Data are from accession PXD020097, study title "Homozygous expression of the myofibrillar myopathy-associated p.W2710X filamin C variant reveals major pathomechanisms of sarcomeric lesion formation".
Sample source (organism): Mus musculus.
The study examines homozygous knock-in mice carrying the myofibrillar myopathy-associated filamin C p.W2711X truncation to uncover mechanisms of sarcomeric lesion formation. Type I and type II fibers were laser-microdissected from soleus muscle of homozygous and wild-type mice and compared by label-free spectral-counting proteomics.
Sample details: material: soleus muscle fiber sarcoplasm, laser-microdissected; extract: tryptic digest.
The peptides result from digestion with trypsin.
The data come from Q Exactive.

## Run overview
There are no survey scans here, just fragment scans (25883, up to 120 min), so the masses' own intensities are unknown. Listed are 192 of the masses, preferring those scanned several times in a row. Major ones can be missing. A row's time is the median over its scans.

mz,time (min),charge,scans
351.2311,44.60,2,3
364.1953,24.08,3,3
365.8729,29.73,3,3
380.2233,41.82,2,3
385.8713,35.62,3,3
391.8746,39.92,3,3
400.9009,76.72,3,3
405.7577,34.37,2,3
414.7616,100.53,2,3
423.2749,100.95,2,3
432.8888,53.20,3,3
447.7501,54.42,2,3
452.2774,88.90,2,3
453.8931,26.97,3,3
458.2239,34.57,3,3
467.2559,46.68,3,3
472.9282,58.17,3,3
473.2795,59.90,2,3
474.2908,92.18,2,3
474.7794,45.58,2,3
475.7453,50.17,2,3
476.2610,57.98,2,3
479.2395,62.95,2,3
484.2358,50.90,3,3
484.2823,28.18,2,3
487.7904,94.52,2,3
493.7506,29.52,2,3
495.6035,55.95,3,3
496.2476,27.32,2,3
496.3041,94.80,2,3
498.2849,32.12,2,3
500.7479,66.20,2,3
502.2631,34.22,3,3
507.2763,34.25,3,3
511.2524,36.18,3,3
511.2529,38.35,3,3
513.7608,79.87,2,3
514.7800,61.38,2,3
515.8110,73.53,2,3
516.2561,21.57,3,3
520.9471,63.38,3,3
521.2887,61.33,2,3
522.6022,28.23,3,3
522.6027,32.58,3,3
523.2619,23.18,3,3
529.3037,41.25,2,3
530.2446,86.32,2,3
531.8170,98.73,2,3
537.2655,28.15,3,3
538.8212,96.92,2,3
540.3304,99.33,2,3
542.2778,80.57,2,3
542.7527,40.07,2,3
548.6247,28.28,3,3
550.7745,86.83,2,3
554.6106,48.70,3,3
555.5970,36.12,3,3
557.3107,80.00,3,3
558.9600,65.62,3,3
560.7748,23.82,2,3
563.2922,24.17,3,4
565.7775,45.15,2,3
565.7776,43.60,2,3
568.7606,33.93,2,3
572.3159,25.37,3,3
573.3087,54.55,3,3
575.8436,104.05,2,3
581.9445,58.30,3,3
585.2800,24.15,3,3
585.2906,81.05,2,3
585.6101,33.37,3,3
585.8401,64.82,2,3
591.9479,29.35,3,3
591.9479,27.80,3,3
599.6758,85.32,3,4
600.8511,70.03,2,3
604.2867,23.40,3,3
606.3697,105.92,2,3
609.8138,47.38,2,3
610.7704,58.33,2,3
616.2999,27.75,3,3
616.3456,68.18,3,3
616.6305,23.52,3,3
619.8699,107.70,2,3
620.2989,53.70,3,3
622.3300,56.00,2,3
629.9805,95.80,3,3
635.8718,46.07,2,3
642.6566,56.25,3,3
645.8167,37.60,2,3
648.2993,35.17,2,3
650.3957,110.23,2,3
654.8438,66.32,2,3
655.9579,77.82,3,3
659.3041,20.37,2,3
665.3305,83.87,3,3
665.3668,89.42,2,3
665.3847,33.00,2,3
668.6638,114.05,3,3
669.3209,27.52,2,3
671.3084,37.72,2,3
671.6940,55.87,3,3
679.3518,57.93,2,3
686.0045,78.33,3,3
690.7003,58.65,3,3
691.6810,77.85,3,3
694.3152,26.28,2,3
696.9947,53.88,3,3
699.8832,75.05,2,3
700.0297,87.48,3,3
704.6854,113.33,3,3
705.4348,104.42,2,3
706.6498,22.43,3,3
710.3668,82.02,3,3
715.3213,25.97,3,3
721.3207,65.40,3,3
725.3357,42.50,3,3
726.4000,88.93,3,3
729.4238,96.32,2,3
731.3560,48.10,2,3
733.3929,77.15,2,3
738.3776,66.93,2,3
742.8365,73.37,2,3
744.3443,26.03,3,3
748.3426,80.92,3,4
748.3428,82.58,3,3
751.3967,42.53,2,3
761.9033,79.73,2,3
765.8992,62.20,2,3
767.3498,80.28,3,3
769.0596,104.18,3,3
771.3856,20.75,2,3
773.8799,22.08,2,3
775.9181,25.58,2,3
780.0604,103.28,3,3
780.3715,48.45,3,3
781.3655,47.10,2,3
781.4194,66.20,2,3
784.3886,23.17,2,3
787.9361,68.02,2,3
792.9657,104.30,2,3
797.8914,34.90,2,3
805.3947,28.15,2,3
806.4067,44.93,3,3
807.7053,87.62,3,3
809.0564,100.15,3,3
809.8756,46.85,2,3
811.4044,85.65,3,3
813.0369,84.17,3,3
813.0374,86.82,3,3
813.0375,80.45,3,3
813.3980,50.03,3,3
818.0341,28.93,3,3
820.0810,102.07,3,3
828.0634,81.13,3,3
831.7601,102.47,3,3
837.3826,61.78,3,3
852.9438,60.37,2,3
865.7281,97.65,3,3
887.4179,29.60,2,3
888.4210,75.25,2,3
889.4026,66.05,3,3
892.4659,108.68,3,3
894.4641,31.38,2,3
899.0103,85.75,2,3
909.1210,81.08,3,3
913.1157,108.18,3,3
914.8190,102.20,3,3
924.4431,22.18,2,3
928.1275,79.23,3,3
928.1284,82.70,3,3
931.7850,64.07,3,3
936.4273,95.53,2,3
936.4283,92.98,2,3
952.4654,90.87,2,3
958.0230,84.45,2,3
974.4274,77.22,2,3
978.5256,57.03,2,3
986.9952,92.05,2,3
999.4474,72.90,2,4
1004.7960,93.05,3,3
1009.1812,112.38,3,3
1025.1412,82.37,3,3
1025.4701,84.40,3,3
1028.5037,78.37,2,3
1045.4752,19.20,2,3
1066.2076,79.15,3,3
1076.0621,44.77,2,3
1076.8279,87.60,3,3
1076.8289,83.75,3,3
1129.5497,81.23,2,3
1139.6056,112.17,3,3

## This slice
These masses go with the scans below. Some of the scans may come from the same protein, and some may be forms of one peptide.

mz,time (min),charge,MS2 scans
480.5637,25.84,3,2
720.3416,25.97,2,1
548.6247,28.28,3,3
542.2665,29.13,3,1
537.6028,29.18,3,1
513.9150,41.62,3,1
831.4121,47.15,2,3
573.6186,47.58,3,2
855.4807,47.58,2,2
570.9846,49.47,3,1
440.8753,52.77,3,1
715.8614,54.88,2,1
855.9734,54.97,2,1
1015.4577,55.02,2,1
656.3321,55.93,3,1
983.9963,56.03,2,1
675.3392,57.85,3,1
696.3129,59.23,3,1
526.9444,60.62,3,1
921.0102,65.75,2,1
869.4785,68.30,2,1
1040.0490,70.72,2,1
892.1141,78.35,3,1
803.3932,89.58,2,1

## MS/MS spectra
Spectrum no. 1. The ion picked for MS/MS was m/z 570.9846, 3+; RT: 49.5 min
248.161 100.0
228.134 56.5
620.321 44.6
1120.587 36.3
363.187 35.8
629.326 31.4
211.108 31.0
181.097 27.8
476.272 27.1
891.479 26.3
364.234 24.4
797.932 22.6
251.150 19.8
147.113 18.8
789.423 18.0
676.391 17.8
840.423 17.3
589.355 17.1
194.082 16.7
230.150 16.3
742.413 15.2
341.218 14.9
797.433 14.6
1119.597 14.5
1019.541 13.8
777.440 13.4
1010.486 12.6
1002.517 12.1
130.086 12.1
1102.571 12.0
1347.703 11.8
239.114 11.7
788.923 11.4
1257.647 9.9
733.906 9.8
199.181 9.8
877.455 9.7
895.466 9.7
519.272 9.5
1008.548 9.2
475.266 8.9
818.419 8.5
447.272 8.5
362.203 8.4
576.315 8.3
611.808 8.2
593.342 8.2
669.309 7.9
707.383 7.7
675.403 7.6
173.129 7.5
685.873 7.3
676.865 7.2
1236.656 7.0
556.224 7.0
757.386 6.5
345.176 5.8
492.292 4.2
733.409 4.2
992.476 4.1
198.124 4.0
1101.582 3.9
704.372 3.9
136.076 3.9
What each peak is:
147.113 → y1 +K
248.161 → y2 +T
363.187 → y3 +N(deam)
476.272 → y4 +I
589.355 → y5 +L
676.391 → y6 +S
777.440 → y7 +T
891.479 → y8 +N
1019.541 → y9 +Q
1120.587 → y10 +T
1257.647 → y11 +H
629.326 → y11 2+
685.873 → y12 2+ +L
742.413 → y13 2+ +L
228.134 → b2 +VQ
341.218 → b3 +L
130.086 → y1-NH3
230.150 → y2-H2O
345.176 → y3-H2O
1002.517 → y9-NH3
1102.571 → y10-H2O
620.321 → y11-H2O 2+
676.865 → y12-H2O 2+
733.409 → y13-H2O 2+
733.906 → y13-NH3 2+
797.433 → y14-H2O 2+
797.932 → y14-NH3 2+
211.108 → b2-NH3
239.114 → int. HT
251.150 → int. LH
364.234 → int. LLH
492.292 → int. QLLH
Best candidate: VQLLHTQNTSLIN(deam)TK
Estimated probability: 99%
Other possibilities: none in contention
From: Myosin-2 (Myh2, G3UW82) (or a close relative)

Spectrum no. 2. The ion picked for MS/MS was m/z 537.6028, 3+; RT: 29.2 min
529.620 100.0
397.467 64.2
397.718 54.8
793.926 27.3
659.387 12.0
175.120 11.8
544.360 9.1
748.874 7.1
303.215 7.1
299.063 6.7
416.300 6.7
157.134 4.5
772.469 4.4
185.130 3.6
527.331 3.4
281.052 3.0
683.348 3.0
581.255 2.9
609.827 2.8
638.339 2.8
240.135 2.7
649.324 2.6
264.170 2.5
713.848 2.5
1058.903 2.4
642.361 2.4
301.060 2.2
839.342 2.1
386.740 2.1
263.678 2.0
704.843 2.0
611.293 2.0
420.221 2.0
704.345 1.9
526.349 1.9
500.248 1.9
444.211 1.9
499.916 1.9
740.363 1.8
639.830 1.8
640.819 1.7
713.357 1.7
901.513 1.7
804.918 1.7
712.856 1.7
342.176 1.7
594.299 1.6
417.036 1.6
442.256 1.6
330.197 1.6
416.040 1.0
What each peak is:
175.120 → y1 +R
303.215 → y2 +K
416.300 → y3 +L
544.360 → y4 +Q
659.387 → y5 +D
330.197 → y5 2+
772.469 → y6 +I
386.740 → y6 2+
901.513 → y7 +E
649.324 → y10 2+ +KDE(al)
713.848 → y11 2+ +E
185.130 → b2 +IA
839.342 → b7
526.349 → y4-H2O
527.331 → y4-NH3
264.170 → y4-NH3 2+
642.361 → y5-NH3
442.256 → y7-H2O 2+
704.843 → y11-H2O 2+
740.363 → y12-H2O 2+
157.134 → a2
444.211 → int. AEKD
Best candidate: IAEKDEEIDQLKR with an aluminium ion in place of three protons (+23.958 Da); the site is not settled
Estimated probability: 90%
Other possibilities: none in contention
From: Myosin-2 (Myh2, G3UW82) (or a close relative)

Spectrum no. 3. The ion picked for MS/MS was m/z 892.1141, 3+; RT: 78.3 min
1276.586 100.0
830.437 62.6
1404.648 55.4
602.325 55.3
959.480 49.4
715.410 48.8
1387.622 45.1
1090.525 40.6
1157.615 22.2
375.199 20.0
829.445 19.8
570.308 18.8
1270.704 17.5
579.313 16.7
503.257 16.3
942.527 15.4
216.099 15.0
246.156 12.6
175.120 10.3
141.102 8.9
What each peak is:
175.120 → y1 +R
246.156 → y2 +A
375.199 → y3 +E
503.257 → y4 +Q
602.325 → y5 +V
715.410 → y6 +I
830.437 → y7 +D
959.480 → y8 +E
1090.525 → y9 +M
1276.586 → y11 +GE
1404.648 → y12 +Q
829.445 → b6
942.527 → b7 +I
1157.615 → b9 +SQ
579.313 → b9 2+
1270.704 → b10 +I
1387.622 → y12-NH3
570.308 → b9-H2O 2+
216.099 → int. SQ
Best candidate: KK(glut)LETDISQIQGEMEDIVQEAR
Estimated probability: 80%
Other possibilities: K(glut)KLETDISQIQGEMEDIVQEAR (5%)
The fragments leave the site open.
From: Myosin-2 (Myh2, G3UW82) (or a close relative)

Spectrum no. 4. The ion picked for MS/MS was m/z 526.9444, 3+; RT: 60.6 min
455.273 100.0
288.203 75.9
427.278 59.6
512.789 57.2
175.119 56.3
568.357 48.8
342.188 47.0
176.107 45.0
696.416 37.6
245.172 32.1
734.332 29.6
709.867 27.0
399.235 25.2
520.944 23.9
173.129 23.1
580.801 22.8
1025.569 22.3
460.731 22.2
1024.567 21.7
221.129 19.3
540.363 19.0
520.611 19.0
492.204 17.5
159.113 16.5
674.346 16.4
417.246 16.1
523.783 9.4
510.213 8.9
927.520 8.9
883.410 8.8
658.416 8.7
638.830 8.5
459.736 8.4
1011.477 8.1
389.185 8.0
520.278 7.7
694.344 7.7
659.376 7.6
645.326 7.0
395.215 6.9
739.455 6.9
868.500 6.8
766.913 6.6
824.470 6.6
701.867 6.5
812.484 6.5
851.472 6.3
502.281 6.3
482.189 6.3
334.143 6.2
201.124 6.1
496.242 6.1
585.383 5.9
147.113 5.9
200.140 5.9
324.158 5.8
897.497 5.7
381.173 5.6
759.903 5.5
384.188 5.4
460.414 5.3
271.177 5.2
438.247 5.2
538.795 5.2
What each peak is:
175.119 → y1 +R
288.203 → y2 +L
417.246 → y3 +E
659.376 → y5 +IE
883.410 → y7 +AE(al)
1011.477 → y8 +Q
342.188 → b3 +RAN
455.273 → b4 +L
568.357 → b5 +L
696.416 → b6 +Q
460.731 → b8 2+ +AE(al)
271.177 → y2-NH3
399.235 → y3-H2O
438.247 → b4-NH3
694.344 → b12-NH3 2+
427.278 → a4
540.363 → a5
520.944 → precursor-H2O 3+
Best candidate: RANLLQAEIEELR plus an aluminium ion in place of three protons (+23.958 Da), site not determined
Estimated probability: 90%
Other possibilities: none in contention
From: Myosin-2 (Myh2, G3UW82) (or a close relative)

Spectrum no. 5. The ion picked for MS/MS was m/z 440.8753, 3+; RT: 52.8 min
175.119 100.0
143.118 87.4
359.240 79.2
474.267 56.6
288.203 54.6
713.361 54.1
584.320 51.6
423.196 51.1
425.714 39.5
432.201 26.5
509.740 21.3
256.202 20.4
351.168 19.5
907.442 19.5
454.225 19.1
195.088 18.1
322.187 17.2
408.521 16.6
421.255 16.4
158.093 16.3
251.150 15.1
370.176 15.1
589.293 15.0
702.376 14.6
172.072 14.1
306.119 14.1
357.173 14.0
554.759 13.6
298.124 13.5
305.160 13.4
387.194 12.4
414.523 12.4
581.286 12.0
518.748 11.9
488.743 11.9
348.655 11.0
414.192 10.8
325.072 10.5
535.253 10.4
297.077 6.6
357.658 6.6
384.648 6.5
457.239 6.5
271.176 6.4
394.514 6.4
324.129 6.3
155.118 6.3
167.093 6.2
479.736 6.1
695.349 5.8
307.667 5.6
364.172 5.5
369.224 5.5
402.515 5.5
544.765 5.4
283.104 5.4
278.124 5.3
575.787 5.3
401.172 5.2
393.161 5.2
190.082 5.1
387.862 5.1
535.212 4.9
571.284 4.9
What each peak is: none
Best candidate: unknown

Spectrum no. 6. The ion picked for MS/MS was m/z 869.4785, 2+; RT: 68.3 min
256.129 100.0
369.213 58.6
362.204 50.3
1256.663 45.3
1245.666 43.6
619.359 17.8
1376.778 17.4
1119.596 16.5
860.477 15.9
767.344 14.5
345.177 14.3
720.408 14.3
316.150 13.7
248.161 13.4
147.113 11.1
What each peak is:
147.113 → y1 +K
248.161 → y2 +T
362.204 → y3 +N
1119.596 → y10
1256.663 → y11 +H
256.129 → b2 +(fo)-VQ
369.213 → b3 +L
619.359 → b5 +LH
720.408 → b6 +T
345.177 → y3-NH3
1245.666 → b11-H2O
860.477 → precursor-H2O 2+
Best candidate: (fo)-VQLLHTQNTSLINTK
Estimated probability: 90%
Other possibilities: none in contention
From: Myosin-2 (Myh2, G3UW82) (or a close relative)

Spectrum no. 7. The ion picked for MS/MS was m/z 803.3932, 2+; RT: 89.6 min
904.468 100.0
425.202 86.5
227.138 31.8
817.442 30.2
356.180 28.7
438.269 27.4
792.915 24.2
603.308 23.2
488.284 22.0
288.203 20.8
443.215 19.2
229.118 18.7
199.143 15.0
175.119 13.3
What each peak is:
175.119 → y1 +R
288.203 → y2 +I
488.284 → y4 +AE
603.308 → y5 +D
817.442 → y7 +TL
904.468 → y8 +S
227.138 → b2 +(fo)-VV
356.180 → b3 +E
443.215 → b4 +S
425.202 → b4-H2O
199.143 → a2
229.118 → int. VE
Best candidate: (fo)-VVESMQSTLDAEIR
Estimated probability: 90%
Other possibilities: none in contention
From: Myosin-2 (Myh2, G3UW82) (or a close relative)

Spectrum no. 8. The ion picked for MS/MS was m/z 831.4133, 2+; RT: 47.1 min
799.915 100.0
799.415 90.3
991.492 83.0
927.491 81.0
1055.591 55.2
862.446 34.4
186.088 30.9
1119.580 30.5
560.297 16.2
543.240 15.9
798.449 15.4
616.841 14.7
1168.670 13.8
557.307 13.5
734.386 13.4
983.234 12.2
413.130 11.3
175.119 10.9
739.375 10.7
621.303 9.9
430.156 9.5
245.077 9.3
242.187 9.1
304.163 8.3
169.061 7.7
What each peak is:
175.119 → y1 +R
304.163 → y2 +E
621.303 → y5 +AM(ox)V
734.386 → y6 +L
862.446 → y7 +Q
991.492 → y8 +E
1119.580 → y9 +K
560.297 → y9 2+
616.841 → y10 2+ +L
186.088 → b2 +GQ
430.156 → b4 +ED
543.240 → b5 +L
557.307 → y5-CH4SO
798.449 → y7-CH4SO
927.491 → y8-CH4SO
1055.591 → y9-CH4SO
1168.670 → y10-CH4SO
169.061 → b2-NH3
413.130 → b4-NH3
799.415 → precursor-CH4SO 2+
242.187 → int. LK
245.077 → int. ED
799.915 → precursor-CH4SO 2+ iso1
Best candidate: GQEDLKEQLAM(ox)VER
Estimated probability: 99%
Other possibilities: none in contention
From: Myosin-2 (Myh2, G3UW82) (or a close relative)

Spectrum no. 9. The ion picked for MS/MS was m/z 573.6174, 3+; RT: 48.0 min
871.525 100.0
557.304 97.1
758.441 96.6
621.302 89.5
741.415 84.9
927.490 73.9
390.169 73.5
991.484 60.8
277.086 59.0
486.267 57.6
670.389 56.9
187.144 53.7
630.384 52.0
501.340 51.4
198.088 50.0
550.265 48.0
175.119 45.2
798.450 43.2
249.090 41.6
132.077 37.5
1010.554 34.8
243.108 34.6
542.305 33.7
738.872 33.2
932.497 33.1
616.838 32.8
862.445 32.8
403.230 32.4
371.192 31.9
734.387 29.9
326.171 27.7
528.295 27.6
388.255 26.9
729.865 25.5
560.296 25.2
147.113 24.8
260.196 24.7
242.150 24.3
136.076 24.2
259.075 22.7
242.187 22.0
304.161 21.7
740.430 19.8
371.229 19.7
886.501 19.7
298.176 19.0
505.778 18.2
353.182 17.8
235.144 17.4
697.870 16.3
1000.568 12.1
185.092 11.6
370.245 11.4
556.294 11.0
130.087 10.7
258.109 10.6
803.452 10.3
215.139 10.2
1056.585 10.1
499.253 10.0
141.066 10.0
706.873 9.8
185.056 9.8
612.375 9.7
Against scan 8, this peptide measures about 57.02 Da heavier. The peaks in common include scan 8's y1, y2, y5, y6, y7, y8, y9 2+ and y10 2+. Moved by the same mass: scan 8's b2 to 243.108.
What each peak is:
175.119 → y1 +R
304.161 → y2 +E
403.230 → y3 +V
550.265 → y4 +M(ox)
621.302 → y5 +A
734.387 → y6 +L
862.445 → y7 +Q
991.484 → y8 +E
560.296 → y9 2+ +K
616.838 → y10 2+ +L
738.872 → y12 2+ +ED
243.108 → b2 +(cam)-GQ
486.267 → y4-CH4SO
557.304 → y5-CH4SO
670.389 → y6-CH4SO
798.450 → y7-CH4SO
927.490 → y8-CH4SO
528.295 → y9-CH4SO 2+
706.873 → y12-CH4SO 2+
729.865 → y12-H2O 2+
353.182 → int. EQL-H2O
371.192 → int. EQL
371.229 → int. LKE
Best candidate: (cam)-GQEDLKEQLAM(ox)VER
Estimated probability: 70%
Other possibilities: something unlisted (30%)
From: Myosin-2 (Myh2, G3UW82) (or a close relative), if the peptide is right

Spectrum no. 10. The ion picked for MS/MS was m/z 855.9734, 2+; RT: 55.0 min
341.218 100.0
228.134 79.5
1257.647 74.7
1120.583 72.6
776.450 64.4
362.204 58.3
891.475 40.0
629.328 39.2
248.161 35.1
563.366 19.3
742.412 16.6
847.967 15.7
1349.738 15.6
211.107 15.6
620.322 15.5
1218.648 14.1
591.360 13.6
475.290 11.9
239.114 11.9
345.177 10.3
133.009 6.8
The same neutral mass as scan 1, in a different charge state, but 6 min later. A modification may sit on another residue here, which would move the fragments between the two sites. Recurring here: scan 1's b2, b3, y2, y8, y10, y11, y11 2+ and y13 2+.
What each peak is:
248.161 → y2 +TK
362.204 → y3 +N
475.290 → y4 +I
776.450 → y7 +TSL
891.475 → y8 +N(deam)
1120.583 → y10 +TQ
1257.647 → y11 +H
629.328 → y11 2+
742.412 → y13 2+ +LL
228.134 → b2 +VQ
341.218 → b3 +L
591.360 → b5 +LH
1349.738 → b12
345.177 → y3-NH3
620.322 → y11-H2O 2+
211.107 → b2-NH3
1218.648 → b11-H2O
563.366 → a5
239.114 → int. HT
Best candidate: VQLLHTQN(deam)TSLINTK
Estimated probability: 99%
Other possibilities: none in contention
From: Myosin-2 (Myh2, G3UW82) (or a close relative)

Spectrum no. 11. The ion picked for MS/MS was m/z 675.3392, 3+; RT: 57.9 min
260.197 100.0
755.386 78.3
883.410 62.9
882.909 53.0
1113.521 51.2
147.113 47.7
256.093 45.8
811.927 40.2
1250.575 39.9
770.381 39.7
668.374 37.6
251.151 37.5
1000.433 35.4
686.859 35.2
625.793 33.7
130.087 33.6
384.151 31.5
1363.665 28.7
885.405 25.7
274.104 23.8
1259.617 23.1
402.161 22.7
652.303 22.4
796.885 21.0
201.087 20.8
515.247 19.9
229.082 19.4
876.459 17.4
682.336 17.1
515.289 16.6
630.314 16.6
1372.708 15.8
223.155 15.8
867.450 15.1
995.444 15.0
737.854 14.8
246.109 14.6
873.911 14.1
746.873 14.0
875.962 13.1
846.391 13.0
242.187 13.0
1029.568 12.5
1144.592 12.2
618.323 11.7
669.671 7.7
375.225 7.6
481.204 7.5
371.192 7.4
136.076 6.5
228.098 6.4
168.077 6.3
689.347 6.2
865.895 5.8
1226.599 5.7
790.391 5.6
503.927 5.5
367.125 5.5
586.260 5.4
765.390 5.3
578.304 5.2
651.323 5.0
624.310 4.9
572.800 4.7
What each peak is:
147.113 → y1 +K
260.197 → y2 +L
375.225 → y3 +D
689.347 → y6 +GQE
1029.568 → y9 +ALR
515.289 → y9 2+
1144.592 → y10 +D
572.800 → y10 2+
1259.617 → y11 +D
630.314 → y11 2+
1372.708 → y12 +L
686.859 → y12 2+
755.386 → y13 2+ +H
811.927 → y14 2+ +L
875.962 → y15 2+ +Q
274.104 → b2 +(cam)-DT
402.161 → b3 +Q
515.247 → b4 +L
652.303 → b5 +H
765.390 → b6 +L
995.444 → b8 +DD
882.909 → b15 2+
130.087 → y1-NH3
242.187 → y2-H2O
746.873 → y13-NH3 2+
867.450 → y15-NH3 2+
256.093 → b2-H2O
384.151 → b3-H2O
873.911 → b15-H2O 2+
246.109 → a2
624.310 → a5
669.671 → precursor-NH3 3+
223.155 → int. LH-CO
251.151 → int. LH
481.204 → int. HLDD
876.459 → y15 2+ iso1
883.410 → b15 2+ iso1
Best candidate: (cam)-DTQLHLDDALRGQEDLK
Estimated probability: 70%
Other possibilities: something unlisted (30%)
From: Myosin-2 (Myh2, G3UW82) (or a close relative), if the peptide is right

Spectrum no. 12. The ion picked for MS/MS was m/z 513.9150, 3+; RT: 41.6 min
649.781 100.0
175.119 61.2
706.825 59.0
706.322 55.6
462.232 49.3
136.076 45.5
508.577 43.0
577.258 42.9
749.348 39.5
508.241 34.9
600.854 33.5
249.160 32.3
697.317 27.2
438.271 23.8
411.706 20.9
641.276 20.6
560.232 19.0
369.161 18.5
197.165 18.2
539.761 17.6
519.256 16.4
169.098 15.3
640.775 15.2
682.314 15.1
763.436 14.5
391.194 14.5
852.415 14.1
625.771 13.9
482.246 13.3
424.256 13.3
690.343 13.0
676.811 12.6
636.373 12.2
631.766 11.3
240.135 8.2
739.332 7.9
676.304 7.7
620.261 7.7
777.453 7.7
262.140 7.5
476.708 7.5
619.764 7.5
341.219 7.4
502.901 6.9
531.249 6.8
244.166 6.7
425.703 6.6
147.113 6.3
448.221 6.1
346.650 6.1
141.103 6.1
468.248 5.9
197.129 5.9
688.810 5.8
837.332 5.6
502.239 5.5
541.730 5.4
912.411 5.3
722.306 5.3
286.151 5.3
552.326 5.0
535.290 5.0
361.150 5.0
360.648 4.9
What each peak is:
175.119 → y1 +R
391.194 → y3 +SE
462.232 → y4 +A
577.258 → y5 +D
690.343 → y6 +L
649.781 → y11 2+
706.322 → y12 2+ +I
369.161 → b6 2+
425.703 → b7 2+ +L
482.246 → b8 2+ +L
539.761 → b9 2+ +D
286.151 → y2-H2O
560.232 → y5-NH3
640.775 → y11-H2O 2+
697.317 → y12-H2O 2+
360.648 → b6-NH3 2+
531.249 → b9-NH3 2+
508.241 → precursor-NH3 3+
508.577 → precursor-NH3 3+ iso1
641.276 → y11-H2O 2+ iso1
706.825 → y12 2+ iso1
Best candidate: KIAEQELLDASER with a calcium ion in place of two protons (+37.947 Da) (unlocalised)
Estimated probability: 90%
Other possibilities: none in contention
From: Myosin-2 (Myh2, G3UW82) (or a close relative)

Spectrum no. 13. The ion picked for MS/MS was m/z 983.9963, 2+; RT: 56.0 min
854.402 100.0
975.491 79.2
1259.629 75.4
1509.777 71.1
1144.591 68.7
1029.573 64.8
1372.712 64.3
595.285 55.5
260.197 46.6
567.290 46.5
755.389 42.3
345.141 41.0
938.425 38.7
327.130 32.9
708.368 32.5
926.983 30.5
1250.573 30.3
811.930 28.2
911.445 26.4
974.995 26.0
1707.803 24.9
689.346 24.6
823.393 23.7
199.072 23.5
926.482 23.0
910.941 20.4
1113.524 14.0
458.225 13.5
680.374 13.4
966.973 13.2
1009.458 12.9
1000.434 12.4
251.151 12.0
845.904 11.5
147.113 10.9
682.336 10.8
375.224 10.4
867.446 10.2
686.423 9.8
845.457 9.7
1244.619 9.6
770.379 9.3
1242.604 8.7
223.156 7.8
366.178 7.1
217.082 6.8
What each peak is:
147.113 → y1 +K
260.197 → y2 +L
375.224 → y3 +D
689.346 → y6 +GQE
845.457 → y7 +R
1029.573 → y9 +AL
1144.591 → y10 +D
1259.629 → y11 +D
1372.712 → y12 +L
1509.777 → y13 +H
755.389 → y13 2+
811.930 → y14 2+ +L
926.482 → y16 2+ +TQ
217.082 → b2 +DT
345.141 → b3 +Q
458.225 → b4 +L
595.285 → b5 +H
708.368 → b6 +L
823.393 → b7 +D
938.425 → b8 +D
1009.458 → b9 +A
1707.803 → b15
854.402 → b15 2+
910.941 → b16 2+ +L
1242.604 → y11-NH3
867.446 → y15-NH3 2+
199.072 → b2-H2O
327.130 → b3-H2O
567.290 → a5
680.374 → a6
974.995 → precursor-H2O 2+
975.491 → precursor-NH3 2+
223.156 → int. LH-CO
251.151 → int. LH
366.178 → int. HLD
911.445 → b16 2+ iso1
926.983 → y16 2+ iso1
Best candidate: DTQLHLDDALRGQEDLK
Estimated probability: 99%
Other possibilities: none in contention
From: Myosin-2 (Myh2, G3UW82) (or a close relative)

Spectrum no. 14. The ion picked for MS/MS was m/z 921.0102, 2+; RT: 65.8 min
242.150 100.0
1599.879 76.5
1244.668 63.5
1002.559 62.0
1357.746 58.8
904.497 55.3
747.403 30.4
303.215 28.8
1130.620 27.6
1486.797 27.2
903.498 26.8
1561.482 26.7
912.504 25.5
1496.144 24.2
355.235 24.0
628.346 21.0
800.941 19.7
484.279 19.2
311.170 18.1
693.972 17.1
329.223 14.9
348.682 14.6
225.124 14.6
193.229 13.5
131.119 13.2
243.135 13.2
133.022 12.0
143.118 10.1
What each peak is:
303.215 → y2 +RK
747.403 → y6
903.498 → y7 +K(fo)
1002.559 → y8 +V
1130.620 → y9 +Q
1244.668 → y10 +N
1357.746 → y11 +L
1486.797 → y12 +E
1599.879 → y13 +L
242.150 → b2 +IQ
355.235 → b3 +L
484.279 → b4 +E
225.124 → b2-NH3
912.504 → precursor-NH3 2+
243.135 → int. LE
Best candidate: IQLELNQVK(fo)SEIDRK
Estimated probability: 90%
Other possibilities: none in contention
From: Myosin-2 (Myh2, G3UW82) (or a close relative)

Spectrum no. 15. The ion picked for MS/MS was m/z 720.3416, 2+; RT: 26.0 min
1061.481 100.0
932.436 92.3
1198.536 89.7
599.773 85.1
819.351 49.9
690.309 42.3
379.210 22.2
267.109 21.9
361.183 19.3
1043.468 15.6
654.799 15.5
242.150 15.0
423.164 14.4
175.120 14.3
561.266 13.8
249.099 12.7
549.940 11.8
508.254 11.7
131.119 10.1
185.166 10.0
What each peak is:
175.120 → y1 +R
361.183 → y2 +E(cam)
561.266 → y4 +AE
690.309 → y5 +E
819.351 → y6 +E
932.436 → y7 +L
1061.481 → y8 +E
1198.536 → y9 +H
599.773 → y9 2+
242.150 → b2 +IQ
379.210 → b3 +H
508.254 → b4 +E
1043.468 → y8-H2O
654.799 → y10-H2O 2+
249.099 → int. HE-H2O
267.109 → int. HE
Best candidate: IQHELEEAEE(cam)R
Estimated probability: 35%
Other possibilities: LQHELEEAEE(cam)R (35%); something unlisted (30%)
The sequence fits with Ile and with Leu.
From: Myosin-2 (Myh2, G3UW82) (or a close relative), if the peptide is right

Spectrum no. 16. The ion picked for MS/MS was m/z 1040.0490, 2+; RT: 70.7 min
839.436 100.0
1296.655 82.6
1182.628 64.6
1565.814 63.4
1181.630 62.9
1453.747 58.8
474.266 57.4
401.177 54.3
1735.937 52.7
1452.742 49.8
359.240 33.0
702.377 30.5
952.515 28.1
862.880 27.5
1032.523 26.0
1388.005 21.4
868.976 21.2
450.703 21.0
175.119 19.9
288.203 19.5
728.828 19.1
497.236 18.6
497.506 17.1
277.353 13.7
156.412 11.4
What each peak is:
175.119 → y1 +R
288.203 → y2 +L
359.240 → y3 +A
474.266 → y4 +D
702.377 → y6 +LD
839.436 → y7 +H
952.515 → y8 +L
1181.630 → y10 +TQ
1296.655 → y11 +D
1452.742 → y12 +K(fo)
1565.814 → y13 +L
1735.937 → y15 +GI
401.177 → b4
497.236 → b5-NH3
1182.628 → y10 iso1
1453.747 → y12 iso1
Best candidate: NTQGILK(fo)DTQLHLDDALR
Estimated probability: 90%
Other possibilities: none in contention
From: Myosin-2 (Myh2, G3UW82) (or a close relative)

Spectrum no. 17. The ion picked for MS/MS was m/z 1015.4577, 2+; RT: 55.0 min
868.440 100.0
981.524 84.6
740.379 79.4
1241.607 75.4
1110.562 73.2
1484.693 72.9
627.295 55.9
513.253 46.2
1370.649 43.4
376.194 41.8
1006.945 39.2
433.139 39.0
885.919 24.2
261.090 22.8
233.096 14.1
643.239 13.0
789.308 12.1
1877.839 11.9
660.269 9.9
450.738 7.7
What each peak is:
376.194 → y3 +SNR
513.253 → y4 +H
627.295 → y5 +N
740.379 → y6 +L
868.440 → y7 +Q
981.524 → y8 +I
1110.562 → y9 +E
1241.607 → y10 +M
1370.649 → y11 +E
1484.693 → y12 +N
261.090 → b2 +ME
433.139 → b4 +GD
660.269 → b6 +LN
789.308 → b7 +E
643.239 → b6-NH3
233.096 → a2
1006.945 → precursor-NH3 2+
Best candidate: MEGDLNEMEIQLNHSNR
Estimated probability: 99%
Other possibilities: none in contention
From: Myosin-2 (Myh2, G3UW82) (or a close relative)

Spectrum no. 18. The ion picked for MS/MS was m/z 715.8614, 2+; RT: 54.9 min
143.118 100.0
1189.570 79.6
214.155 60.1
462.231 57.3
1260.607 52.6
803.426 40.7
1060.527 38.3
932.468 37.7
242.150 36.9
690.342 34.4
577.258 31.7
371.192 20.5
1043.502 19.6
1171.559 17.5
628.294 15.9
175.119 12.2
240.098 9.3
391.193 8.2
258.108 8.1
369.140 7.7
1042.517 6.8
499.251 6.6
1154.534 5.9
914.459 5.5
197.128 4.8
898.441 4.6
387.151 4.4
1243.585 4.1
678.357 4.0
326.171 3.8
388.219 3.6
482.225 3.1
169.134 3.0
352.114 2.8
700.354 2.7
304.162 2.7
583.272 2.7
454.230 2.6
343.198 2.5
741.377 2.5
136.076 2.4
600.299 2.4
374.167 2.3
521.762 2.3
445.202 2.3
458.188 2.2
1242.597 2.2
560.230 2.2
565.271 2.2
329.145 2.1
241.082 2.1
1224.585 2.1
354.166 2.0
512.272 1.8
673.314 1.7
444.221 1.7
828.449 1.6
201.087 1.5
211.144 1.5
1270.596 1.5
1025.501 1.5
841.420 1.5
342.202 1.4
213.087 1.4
Compared with scan 12, the neutral mass is about 109.01 Da lighter. Recurring here: that scan's y1, y3, y4, y5 and y6.
What each peak is:
175.119 → y1 +R
304.162 → y2 +E
391.193 → y3 +S
462.231 → y4 +A
577.258 → y5 +D
690.342 → y6 +L
803.426 → y7 +L
932.468 → y8 +E
1060.527 → y9 +Q
1189.570 → y10 +E
1260.607 → y11 +A
242.150 → b2 +(cam)-IA
371.192 → b3 +E
499.251 → b4 +Q
628.294 → b5 +E
741.377 → b6 +L
374.167 → y3-NH3
444.221 → y4-H2O
445.202 → y4-NH3
560.230 → y5-NH3
673.314 → y6-NH3
914.459 → y8-H2O
1042.517 → y9-H2O
1043.502 → y9-NH3
521.762 → y9-H2O 2+
1171.559 → y10-H2O
1242.597 → y11-H2O
1243.585 → y11-NH3
482.225 → b4-NH3
143.118 → a1
214.155 → a2
343.198 → a3
600.299 → a5
201.087 → int. AE
240.098 → int. EQ-H2O
258.108 → int. EQ
329.145 → int. AEQ
342.202 → int. LLD
369.140 → int. EQE-H2O
387.151 → int. EQE
458.188 → int. AEQE
Best candidate: (cam)-IAEQELLDASER
Estimated probability: 80%
Other possibilities: something unlisted (20%)
From: Myosin-2 (Myh2, G3UW82) (or a close relative), if the peptide is right

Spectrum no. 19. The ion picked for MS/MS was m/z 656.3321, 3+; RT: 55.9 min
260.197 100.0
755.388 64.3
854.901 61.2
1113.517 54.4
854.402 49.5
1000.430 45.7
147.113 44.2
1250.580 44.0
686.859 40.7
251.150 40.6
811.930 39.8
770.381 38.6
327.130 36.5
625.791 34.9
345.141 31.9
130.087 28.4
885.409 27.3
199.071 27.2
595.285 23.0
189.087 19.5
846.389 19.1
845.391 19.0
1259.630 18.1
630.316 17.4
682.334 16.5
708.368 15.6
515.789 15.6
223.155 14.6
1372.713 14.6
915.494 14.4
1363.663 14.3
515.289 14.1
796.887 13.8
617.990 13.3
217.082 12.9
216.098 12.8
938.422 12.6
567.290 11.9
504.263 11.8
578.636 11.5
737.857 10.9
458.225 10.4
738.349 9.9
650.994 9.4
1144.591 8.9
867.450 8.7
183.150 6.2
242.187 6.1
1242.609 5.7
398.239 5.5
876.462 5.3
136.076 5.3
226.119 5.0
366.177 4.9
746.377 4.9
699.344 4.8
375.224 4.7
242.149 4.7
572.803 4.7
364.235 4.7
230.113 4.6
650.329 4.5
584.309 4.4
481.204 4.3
Same neutral mass as scan 13, at another charge and at about the same time. Recurring here: scan 13's y1, y2, y3, y10, y11, y12, y13 2+ and y14 2+.
What each peak is:
147.113 → y1 +K
260.197 → y2 +L
375.224 → y3 +D
504.263 → y4 +E
515.289 → y9 2+
1144.591 → y10 +D
572.803 → y10 2+
1259.630 → y11 +D
630.316 → y11 2+
1372.713 → y12 +L
686.859 → y12 2+
755.388 → y13 2+ +H
811.930 → y14 2+ +L
584.309 → y15 3+ +Q
617.990 → y16 3+ +T
217.082 → b2 +DT
345.141 → b3 +Q
458.225 → b4 +L
595.285 → b5 +H
708.368 → b6 +L
938.422 → b8 +DD
796.887 → b14 2+
854.402 → b15 2+ +D
130.087 → y1-NH3
242.187 → y2-H2O
1242.609 → y11-NH3
746.377 → y13-H2O 2+
867.450 → y15-NH3 2+
199.071 → b2-H2O
327.130 → b3-H2O
845.391 → b15-H2O 2+
189.087 → a2
567.290 → a5
650.329 → precursor-H2O 3+
223.155 → int. LH-CO
230.113 → int. TQ
242.149 → int. QL
251.150 → int. LH
364.235 → int. LHL
366.177 → int. HLD
481.204 → int. HLDD
515.789 → y9 2+ iso1
854.901 → b15 2+ iso1
Best candidate: DTQLHLDDALRGQEDLK
Estimated probability: 99%
Other possibilities: none in contention
From: Myosin-2 (Myh2, G3UW82) (or a close relative)

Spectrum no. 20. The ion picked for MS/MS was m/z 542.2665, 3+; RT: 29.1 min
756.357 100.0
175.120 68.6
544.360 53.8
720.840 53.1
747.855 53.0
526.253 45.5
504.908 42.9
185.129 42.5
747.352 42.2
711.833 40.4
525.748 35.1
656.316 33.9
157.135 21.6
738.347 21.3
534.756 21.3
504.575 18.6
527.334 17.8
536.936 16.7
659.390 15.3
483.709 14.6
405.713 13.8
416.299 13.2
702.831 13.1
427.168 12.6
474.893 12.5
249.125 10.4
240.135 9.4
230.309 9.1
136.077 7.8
Against scan 2, this peptide measures about 13.99 Da heavier. Recurring here: that scan's b2, y1, y3, y4 and y5. Shifted by that mass, divided by the ion's charge: scan 2's y10 2+ to 656.316, y11 2+ to 720.840.
What each peak is:
175.120 → y1 +R
416.299 → y3 +LK
544.360 → y4 +Q
659.390 → y5 +D
534.756 → y8 2+ +E(ca)EI
656.316 → y10 2+ +KD
720.840 → y11 2+ +E
756.357 → y12 2+ +A
504.575 → y12 3+
185.129 → b2 +IA
427.168 → b7 2+
483.709 → b8 2+ +I
527.334 → y4-NH3
525.748 → y8-H2O 2+
711.833 → y11-H2O 2+
747.352 → y12-H2O 2+
157.135 → a2
526.253 → y8-H2O 2+ iso1
747.855 → y12-H2O 2+ iso1
Best candidate: IAEKDEEIDQLKR + a calcium ion in place of two protons (+37.947 Da) (site open)
Estimated probability: 90%
Other possibilities: none in contention
From: Myosin-2 (Myh2, G3UW82) (or a close relative)

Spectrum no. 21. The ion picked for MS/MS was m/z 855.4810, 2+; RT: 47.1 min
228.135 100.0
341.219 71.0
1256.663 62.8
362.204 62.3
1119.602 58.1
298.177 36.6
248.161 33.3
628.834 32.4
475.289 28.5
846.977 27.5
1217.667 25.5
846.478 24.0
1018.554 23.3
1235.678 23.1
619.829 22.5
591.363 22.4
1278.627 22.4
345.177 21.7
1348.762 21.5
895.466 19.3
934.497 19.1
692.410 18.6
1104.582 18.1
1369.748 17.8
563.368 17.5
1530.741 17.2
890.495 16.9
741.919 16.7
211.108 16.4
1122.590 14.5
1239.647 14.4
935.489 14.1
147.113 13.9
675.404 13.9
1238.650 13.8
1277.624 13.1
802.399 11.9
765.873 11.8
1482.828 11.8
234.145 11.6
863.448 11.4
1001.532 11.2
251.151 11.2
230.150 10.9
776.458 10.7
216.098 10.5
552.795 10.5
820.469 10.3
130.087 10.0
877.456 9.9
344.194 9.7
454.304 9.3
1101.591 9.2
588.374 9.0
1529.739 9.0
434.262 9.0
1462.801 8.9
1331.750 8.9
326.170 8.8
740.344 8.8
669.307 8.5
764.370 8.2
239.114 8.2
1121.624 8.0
Compared with scan 1, this peptide measures about 0.98 Da lighter. Recurring here: scan 1's b2, b3, y1 and y2. Shifted by that mass: scan 1's y3 to 362.204, y4 to 475.289, y5 to 588.374, y6 to 675.404, y7 to 776.458.
What each peak is:
147.113 → y1 +K
248.161 → y2 +T
362.204 → y3 +N
475.289 → y4 +I
588.374 → y5 +L
675.404 → y6 +S
776.458 → y7 +T
890.495 → y8 +N
1018.554 → y9 +Q
1119.602 → y10 +T
1256.663 → y11 +H
628.834 → y11 2+
1369.748 → y12 +L
1482.828 → y13 +L
741.919 → y13 2+
228.135 → b2 +VQ
341.219 → b3 +L
454.304 → b4 +L
591.363 → b5 +H
692.410 → b6 +T
820.469 → b7 +Q
1122.590 → b10 +NTS
1235.678 → b11 +L
1348.762 → b12 +I
1462.801 → b13 +N
130.087 → y1-NH3
230.150 → y2-H2O
344.194 → y3-H2O
345.177 → y3-NH3
1001.532 → y9-NH3
1101.591 → y10-H2O
1238.650 → y11-H2O
619.829 → y11-H2O 2+
211.108 → b2-NH3
1104.582 → b10-H2O
552.795 → b10-H2O 2+
1217.667 → b11-H2O
563.368 → a5
846.478 → precursor-H2O 2+
846.977 → precursor-NH3 2+
216.098 → int. NT
239.114 → int. HT
251.151 → int. LH
1239.647 → y11-H2O iso1
Best candidate: VQLLHTQNTSLINTK
Estimated probability: 99%
Other possibilities: none in contention
From: Myosin-2 (Myh2, G3UW82) (or a close relative)

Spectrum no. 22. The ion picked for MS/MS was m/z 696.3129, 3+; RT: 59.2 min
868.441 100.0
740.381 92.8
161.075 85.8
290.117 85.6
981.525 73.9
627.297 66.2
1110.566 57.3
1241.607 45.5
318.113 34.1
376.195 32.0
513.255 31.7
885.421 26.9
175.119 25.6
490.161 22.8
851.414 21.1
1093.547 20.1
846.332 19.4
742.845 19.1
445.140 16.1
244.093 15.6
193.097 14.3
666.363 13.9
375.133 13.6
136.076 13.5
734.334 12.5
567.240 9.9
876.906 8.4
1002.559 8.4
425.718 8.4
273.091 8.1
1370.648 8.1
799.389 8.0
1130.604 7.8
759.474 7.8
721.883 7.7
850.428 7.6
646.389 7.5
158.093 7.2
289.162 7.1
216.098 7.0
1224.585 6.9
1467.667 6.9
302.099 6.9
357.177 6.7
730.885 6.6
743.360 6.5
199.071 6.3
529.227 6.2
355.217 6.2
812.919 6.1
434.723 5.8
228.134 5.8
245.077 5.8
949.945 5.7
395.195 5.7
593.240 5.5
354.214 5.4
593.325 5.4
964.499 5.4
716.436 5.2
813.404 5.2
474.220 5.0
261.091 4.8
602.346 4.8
Relative to scan 17, the neutral mass is about 57.02 Da heavier. Recurring here: scan 17's y4, y5, y6, y7, y8, y9, y10 and y11. Moved by the same mass: that scan's b2 to 318.113, b4 to 490.161, b7 to 846.332.
What each peak is:
175.119 → y1 +R
289.162 → y2 +N
376.195 → y3 +S
513.255 → y4 +H
627.297 → y5 +N
740.381 → y6 +L
868.441 → y7 +Q
434.723 → y7 2+
981.525 → y8 +I
1110.566 → y9 +E
1241.607 → y10 +M
1370.648 → y11 +E
742.845 → y12 2+ +N
799.389 → y13 2+ +L
885.421 → y15 2+ +GD
949.945 → y16 2+ +E
318.113 → b2 +(cam)-ME
375.133 → b3 +G
490.161 → b4 +D
846.332 → b7 +LNE
158.093 → y1-NH3
850.428 → y7-H2O
851.414 → y7-NH3
425.718 → y7-H2O 2+
964.499 → y8-NH3
1093.547 → y9-NH3
1224.585 → y10-NH3
1467.667 → y12-NH3
734.334 → y12-NH3 2+
876.906 → y15-NH3 2+
161.075 → a1
290.117 → a2
216.098 → int. NE-CO
228.134 → int. LN
244.093 → int. NE
261.091 → int. EM
302.099 → int. EGD
357.177 → int. LNE
Best candidate: (cam)-MEGDLNEMEIQLNHSNR
Estimated probability: 75%
Other possibilities: M(cam)EGDLNEMEIQLNHSNR (10%); something unlisted (15%)
The fragments leave the site open.
From: Myosin-2 (Myh2, G3UW82) (or a close relative)

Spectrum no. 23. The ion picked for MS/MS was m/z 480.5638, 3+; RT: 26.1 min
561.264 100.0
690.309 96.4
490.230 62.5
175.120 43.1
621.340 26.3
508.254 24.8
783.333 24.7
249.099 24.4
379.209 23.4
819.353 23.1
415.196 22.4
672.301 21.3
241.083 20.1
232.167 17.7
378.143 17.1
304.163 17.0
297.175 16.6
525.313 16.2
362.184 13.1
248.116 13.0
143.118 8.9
What each peak is:
175.120 → y1 +R
304.163 → y2 +E
490.230 → y3 +E(cam)
561.264 → y4 +A
690.309 → y5 +E
819.353 → y6 +E
379.209 → b3 +IQH
508.254 → b4 +E
621.340 → b5 +L
672.301 → y5-H2O
362.184 → b3-NH3
Best candidate: IQHELEEAE(cam)ER
Estimated probability: 35%
Other possibilities: LQHELEEAE(cam)ER (35%); something unlisted (30%)
The sequence fits with Ile and with Leu.
From: Myosin-2 (Myh2, G3UW82) (or a close relative), if the peptide is right

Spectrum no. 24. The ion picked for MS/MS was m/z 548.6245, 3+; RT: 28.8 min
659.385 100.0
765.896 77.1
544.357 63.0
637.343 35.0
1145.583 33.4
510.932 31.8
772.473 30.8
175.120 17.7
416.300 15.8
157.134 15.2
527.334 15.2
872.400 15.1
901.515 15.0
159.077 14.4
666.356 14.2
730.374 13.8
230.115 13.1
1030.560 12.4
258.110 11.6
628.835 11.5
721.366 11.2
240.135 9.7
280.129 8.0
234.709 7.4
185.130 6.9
Relative to scan 20, this peptide measures about 19.07 Da heavier. Shared peaks include scan 20's b2, y1, y3, y4 and y5. Moved by the same mass, divided by the ion's charge: scan 20's y11 2+ to 730.374, y12 2+ to 765.896, y12 3+ to 510.932.
What each peak is:
175.120 → y1 +R
416.300 → y3 +LK
544.357 → y4 +Q
659.385 → y5 +D
772.473 → y6 +I
901.515 → y7 +E
1030.560 → y8 +E
1145.583 → y9 +D
637.343 → y10 2+ +K
730.374 → y11 2+ +E(cam)
765.896 → y12 2+ +A
510.932 → y12 3+
185.130 → b2 +IA
872.400 → b7
527.334 → y4-NH3
628.835 → y10-NH3 2+
721.366 → y11-H2O 2+
157.134 → a2
230.115 → int. AE(cam)-CO
258.110 → int. AE(cam)
Best candidate: IAE(cam)KDEEIDQLKR
Estimated probability: 70%
Other possibilities: something unlisted (30%)
From: Myosin-2 (Myh2, G3UW82) (or a close relative), if the peptide is right

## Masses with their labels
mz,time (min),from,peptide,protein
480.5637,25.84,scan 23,IQHELEEAE(cam)ER (only a guess),"Myh2 (or a close relative), if the peptide is right"
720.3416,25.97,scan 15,IQHELEEAEE(cam)R (only a guess),"Myh2 (or a close relative), if the peptide is right"
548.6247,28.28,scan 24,IAE(cam)KDEEIDQLKR (uncertain),"Myh2 (or a close relative), if the peptide is right"
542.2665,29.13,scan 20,IAEKDEEIDQLKR with a calcium ion in place of two protons (+37.947 Da) (unlocalised),Myh2 (or a close relative)
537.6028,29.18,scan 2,IAEKDEEIDQLKR with an aluminium ion in place of three protons (+23.958 Da); the site is not settled,Myh2 (or a close relative)
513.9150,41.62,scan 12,KIAEQELLDASER with a calcium ion in place of two protons (+37.947 Da) (unlocalised),Myh2 (or a close relative)
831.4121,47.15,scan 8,GQEDLKEQLAM(ox)VER,Myh2 (or a close relative)
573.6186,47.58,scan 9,(cam)-GQEDLKEQLAM(ox)VER (uncertain),"Myh2 (or a close relative), if the peptide is right"
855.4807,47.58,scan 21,VQLLHTQNTSLINTK,Myh2 (or a close relative)
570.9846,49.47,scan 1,VQLLHTQNTSLIN(deam)TK,Myh2 (or a close relative)
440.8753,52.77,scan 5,not assigned,-
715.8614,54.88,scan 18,(cam)-IAEQELLDASER (uncertain),"Myh2 (or a close relative), if the peptide is right"
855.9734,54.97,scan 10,VQLLHTQN(deam)TSLINTK,Myh2 (or a close relative)
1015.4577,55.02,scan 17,MEGDLNEMEIQLNHSNR,Myh2 (or a close relative)
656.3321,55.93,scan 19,DTQLHLDDALRGQEDLK,Myh2 (or a close relative)
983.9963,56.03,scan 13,DTQLHLDDALRGQEDLK,Myh2 (or a close relative)
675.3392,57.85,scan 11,(cam)-DTQLHLDDALRGQEDLK (uncertain),"Myh2 (or a close relative), if the peptide is right"
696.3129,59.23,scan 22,(cam)-MEGDLNEMEIQLNHSNR (site uncertain),Myh2 (or a close relative)
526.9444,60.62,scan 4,RANLLQAEIEELR + an aluminium ion in place of three protons (+23.958 Da) (site open),Myh2 (or a close relative)
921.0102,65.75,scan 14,IQLELNQVK(fo)SEIDRK,Myh2 (or a close relative)
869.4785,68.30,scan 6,(fo)-VQLLHTQNTSLINTK,Myh2 (or a close relative)
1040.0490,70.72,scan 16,NTQGILK(fo)DTQLHLDDALR,Myh2 (or a close relative)
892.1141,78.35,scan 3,KK(glut)LETDISQIQGEMEDIVQEAR (site uncertain),Myh2 (or a close relative)
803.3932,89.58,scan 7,(fo)-VVESMQSTLDAEIR,Myh2 (or a close relative)

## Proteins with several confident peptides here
- Scans 1, 2, 3, 4, 6, 7, 8, 10, 12, 13, 14, 16, 17, 19, 20, 21 and 22: 11 peptides of Myosin-2 (Myh2, G3UW82). These scans cover residues 1568-1595, 1600-1613, 1625-1641, 1652-1696 and 1707-1756 of its 1942 residues. Each could also come from a close relative. Scans 9, 11, 15, 18, 23 and 24 may belong here too.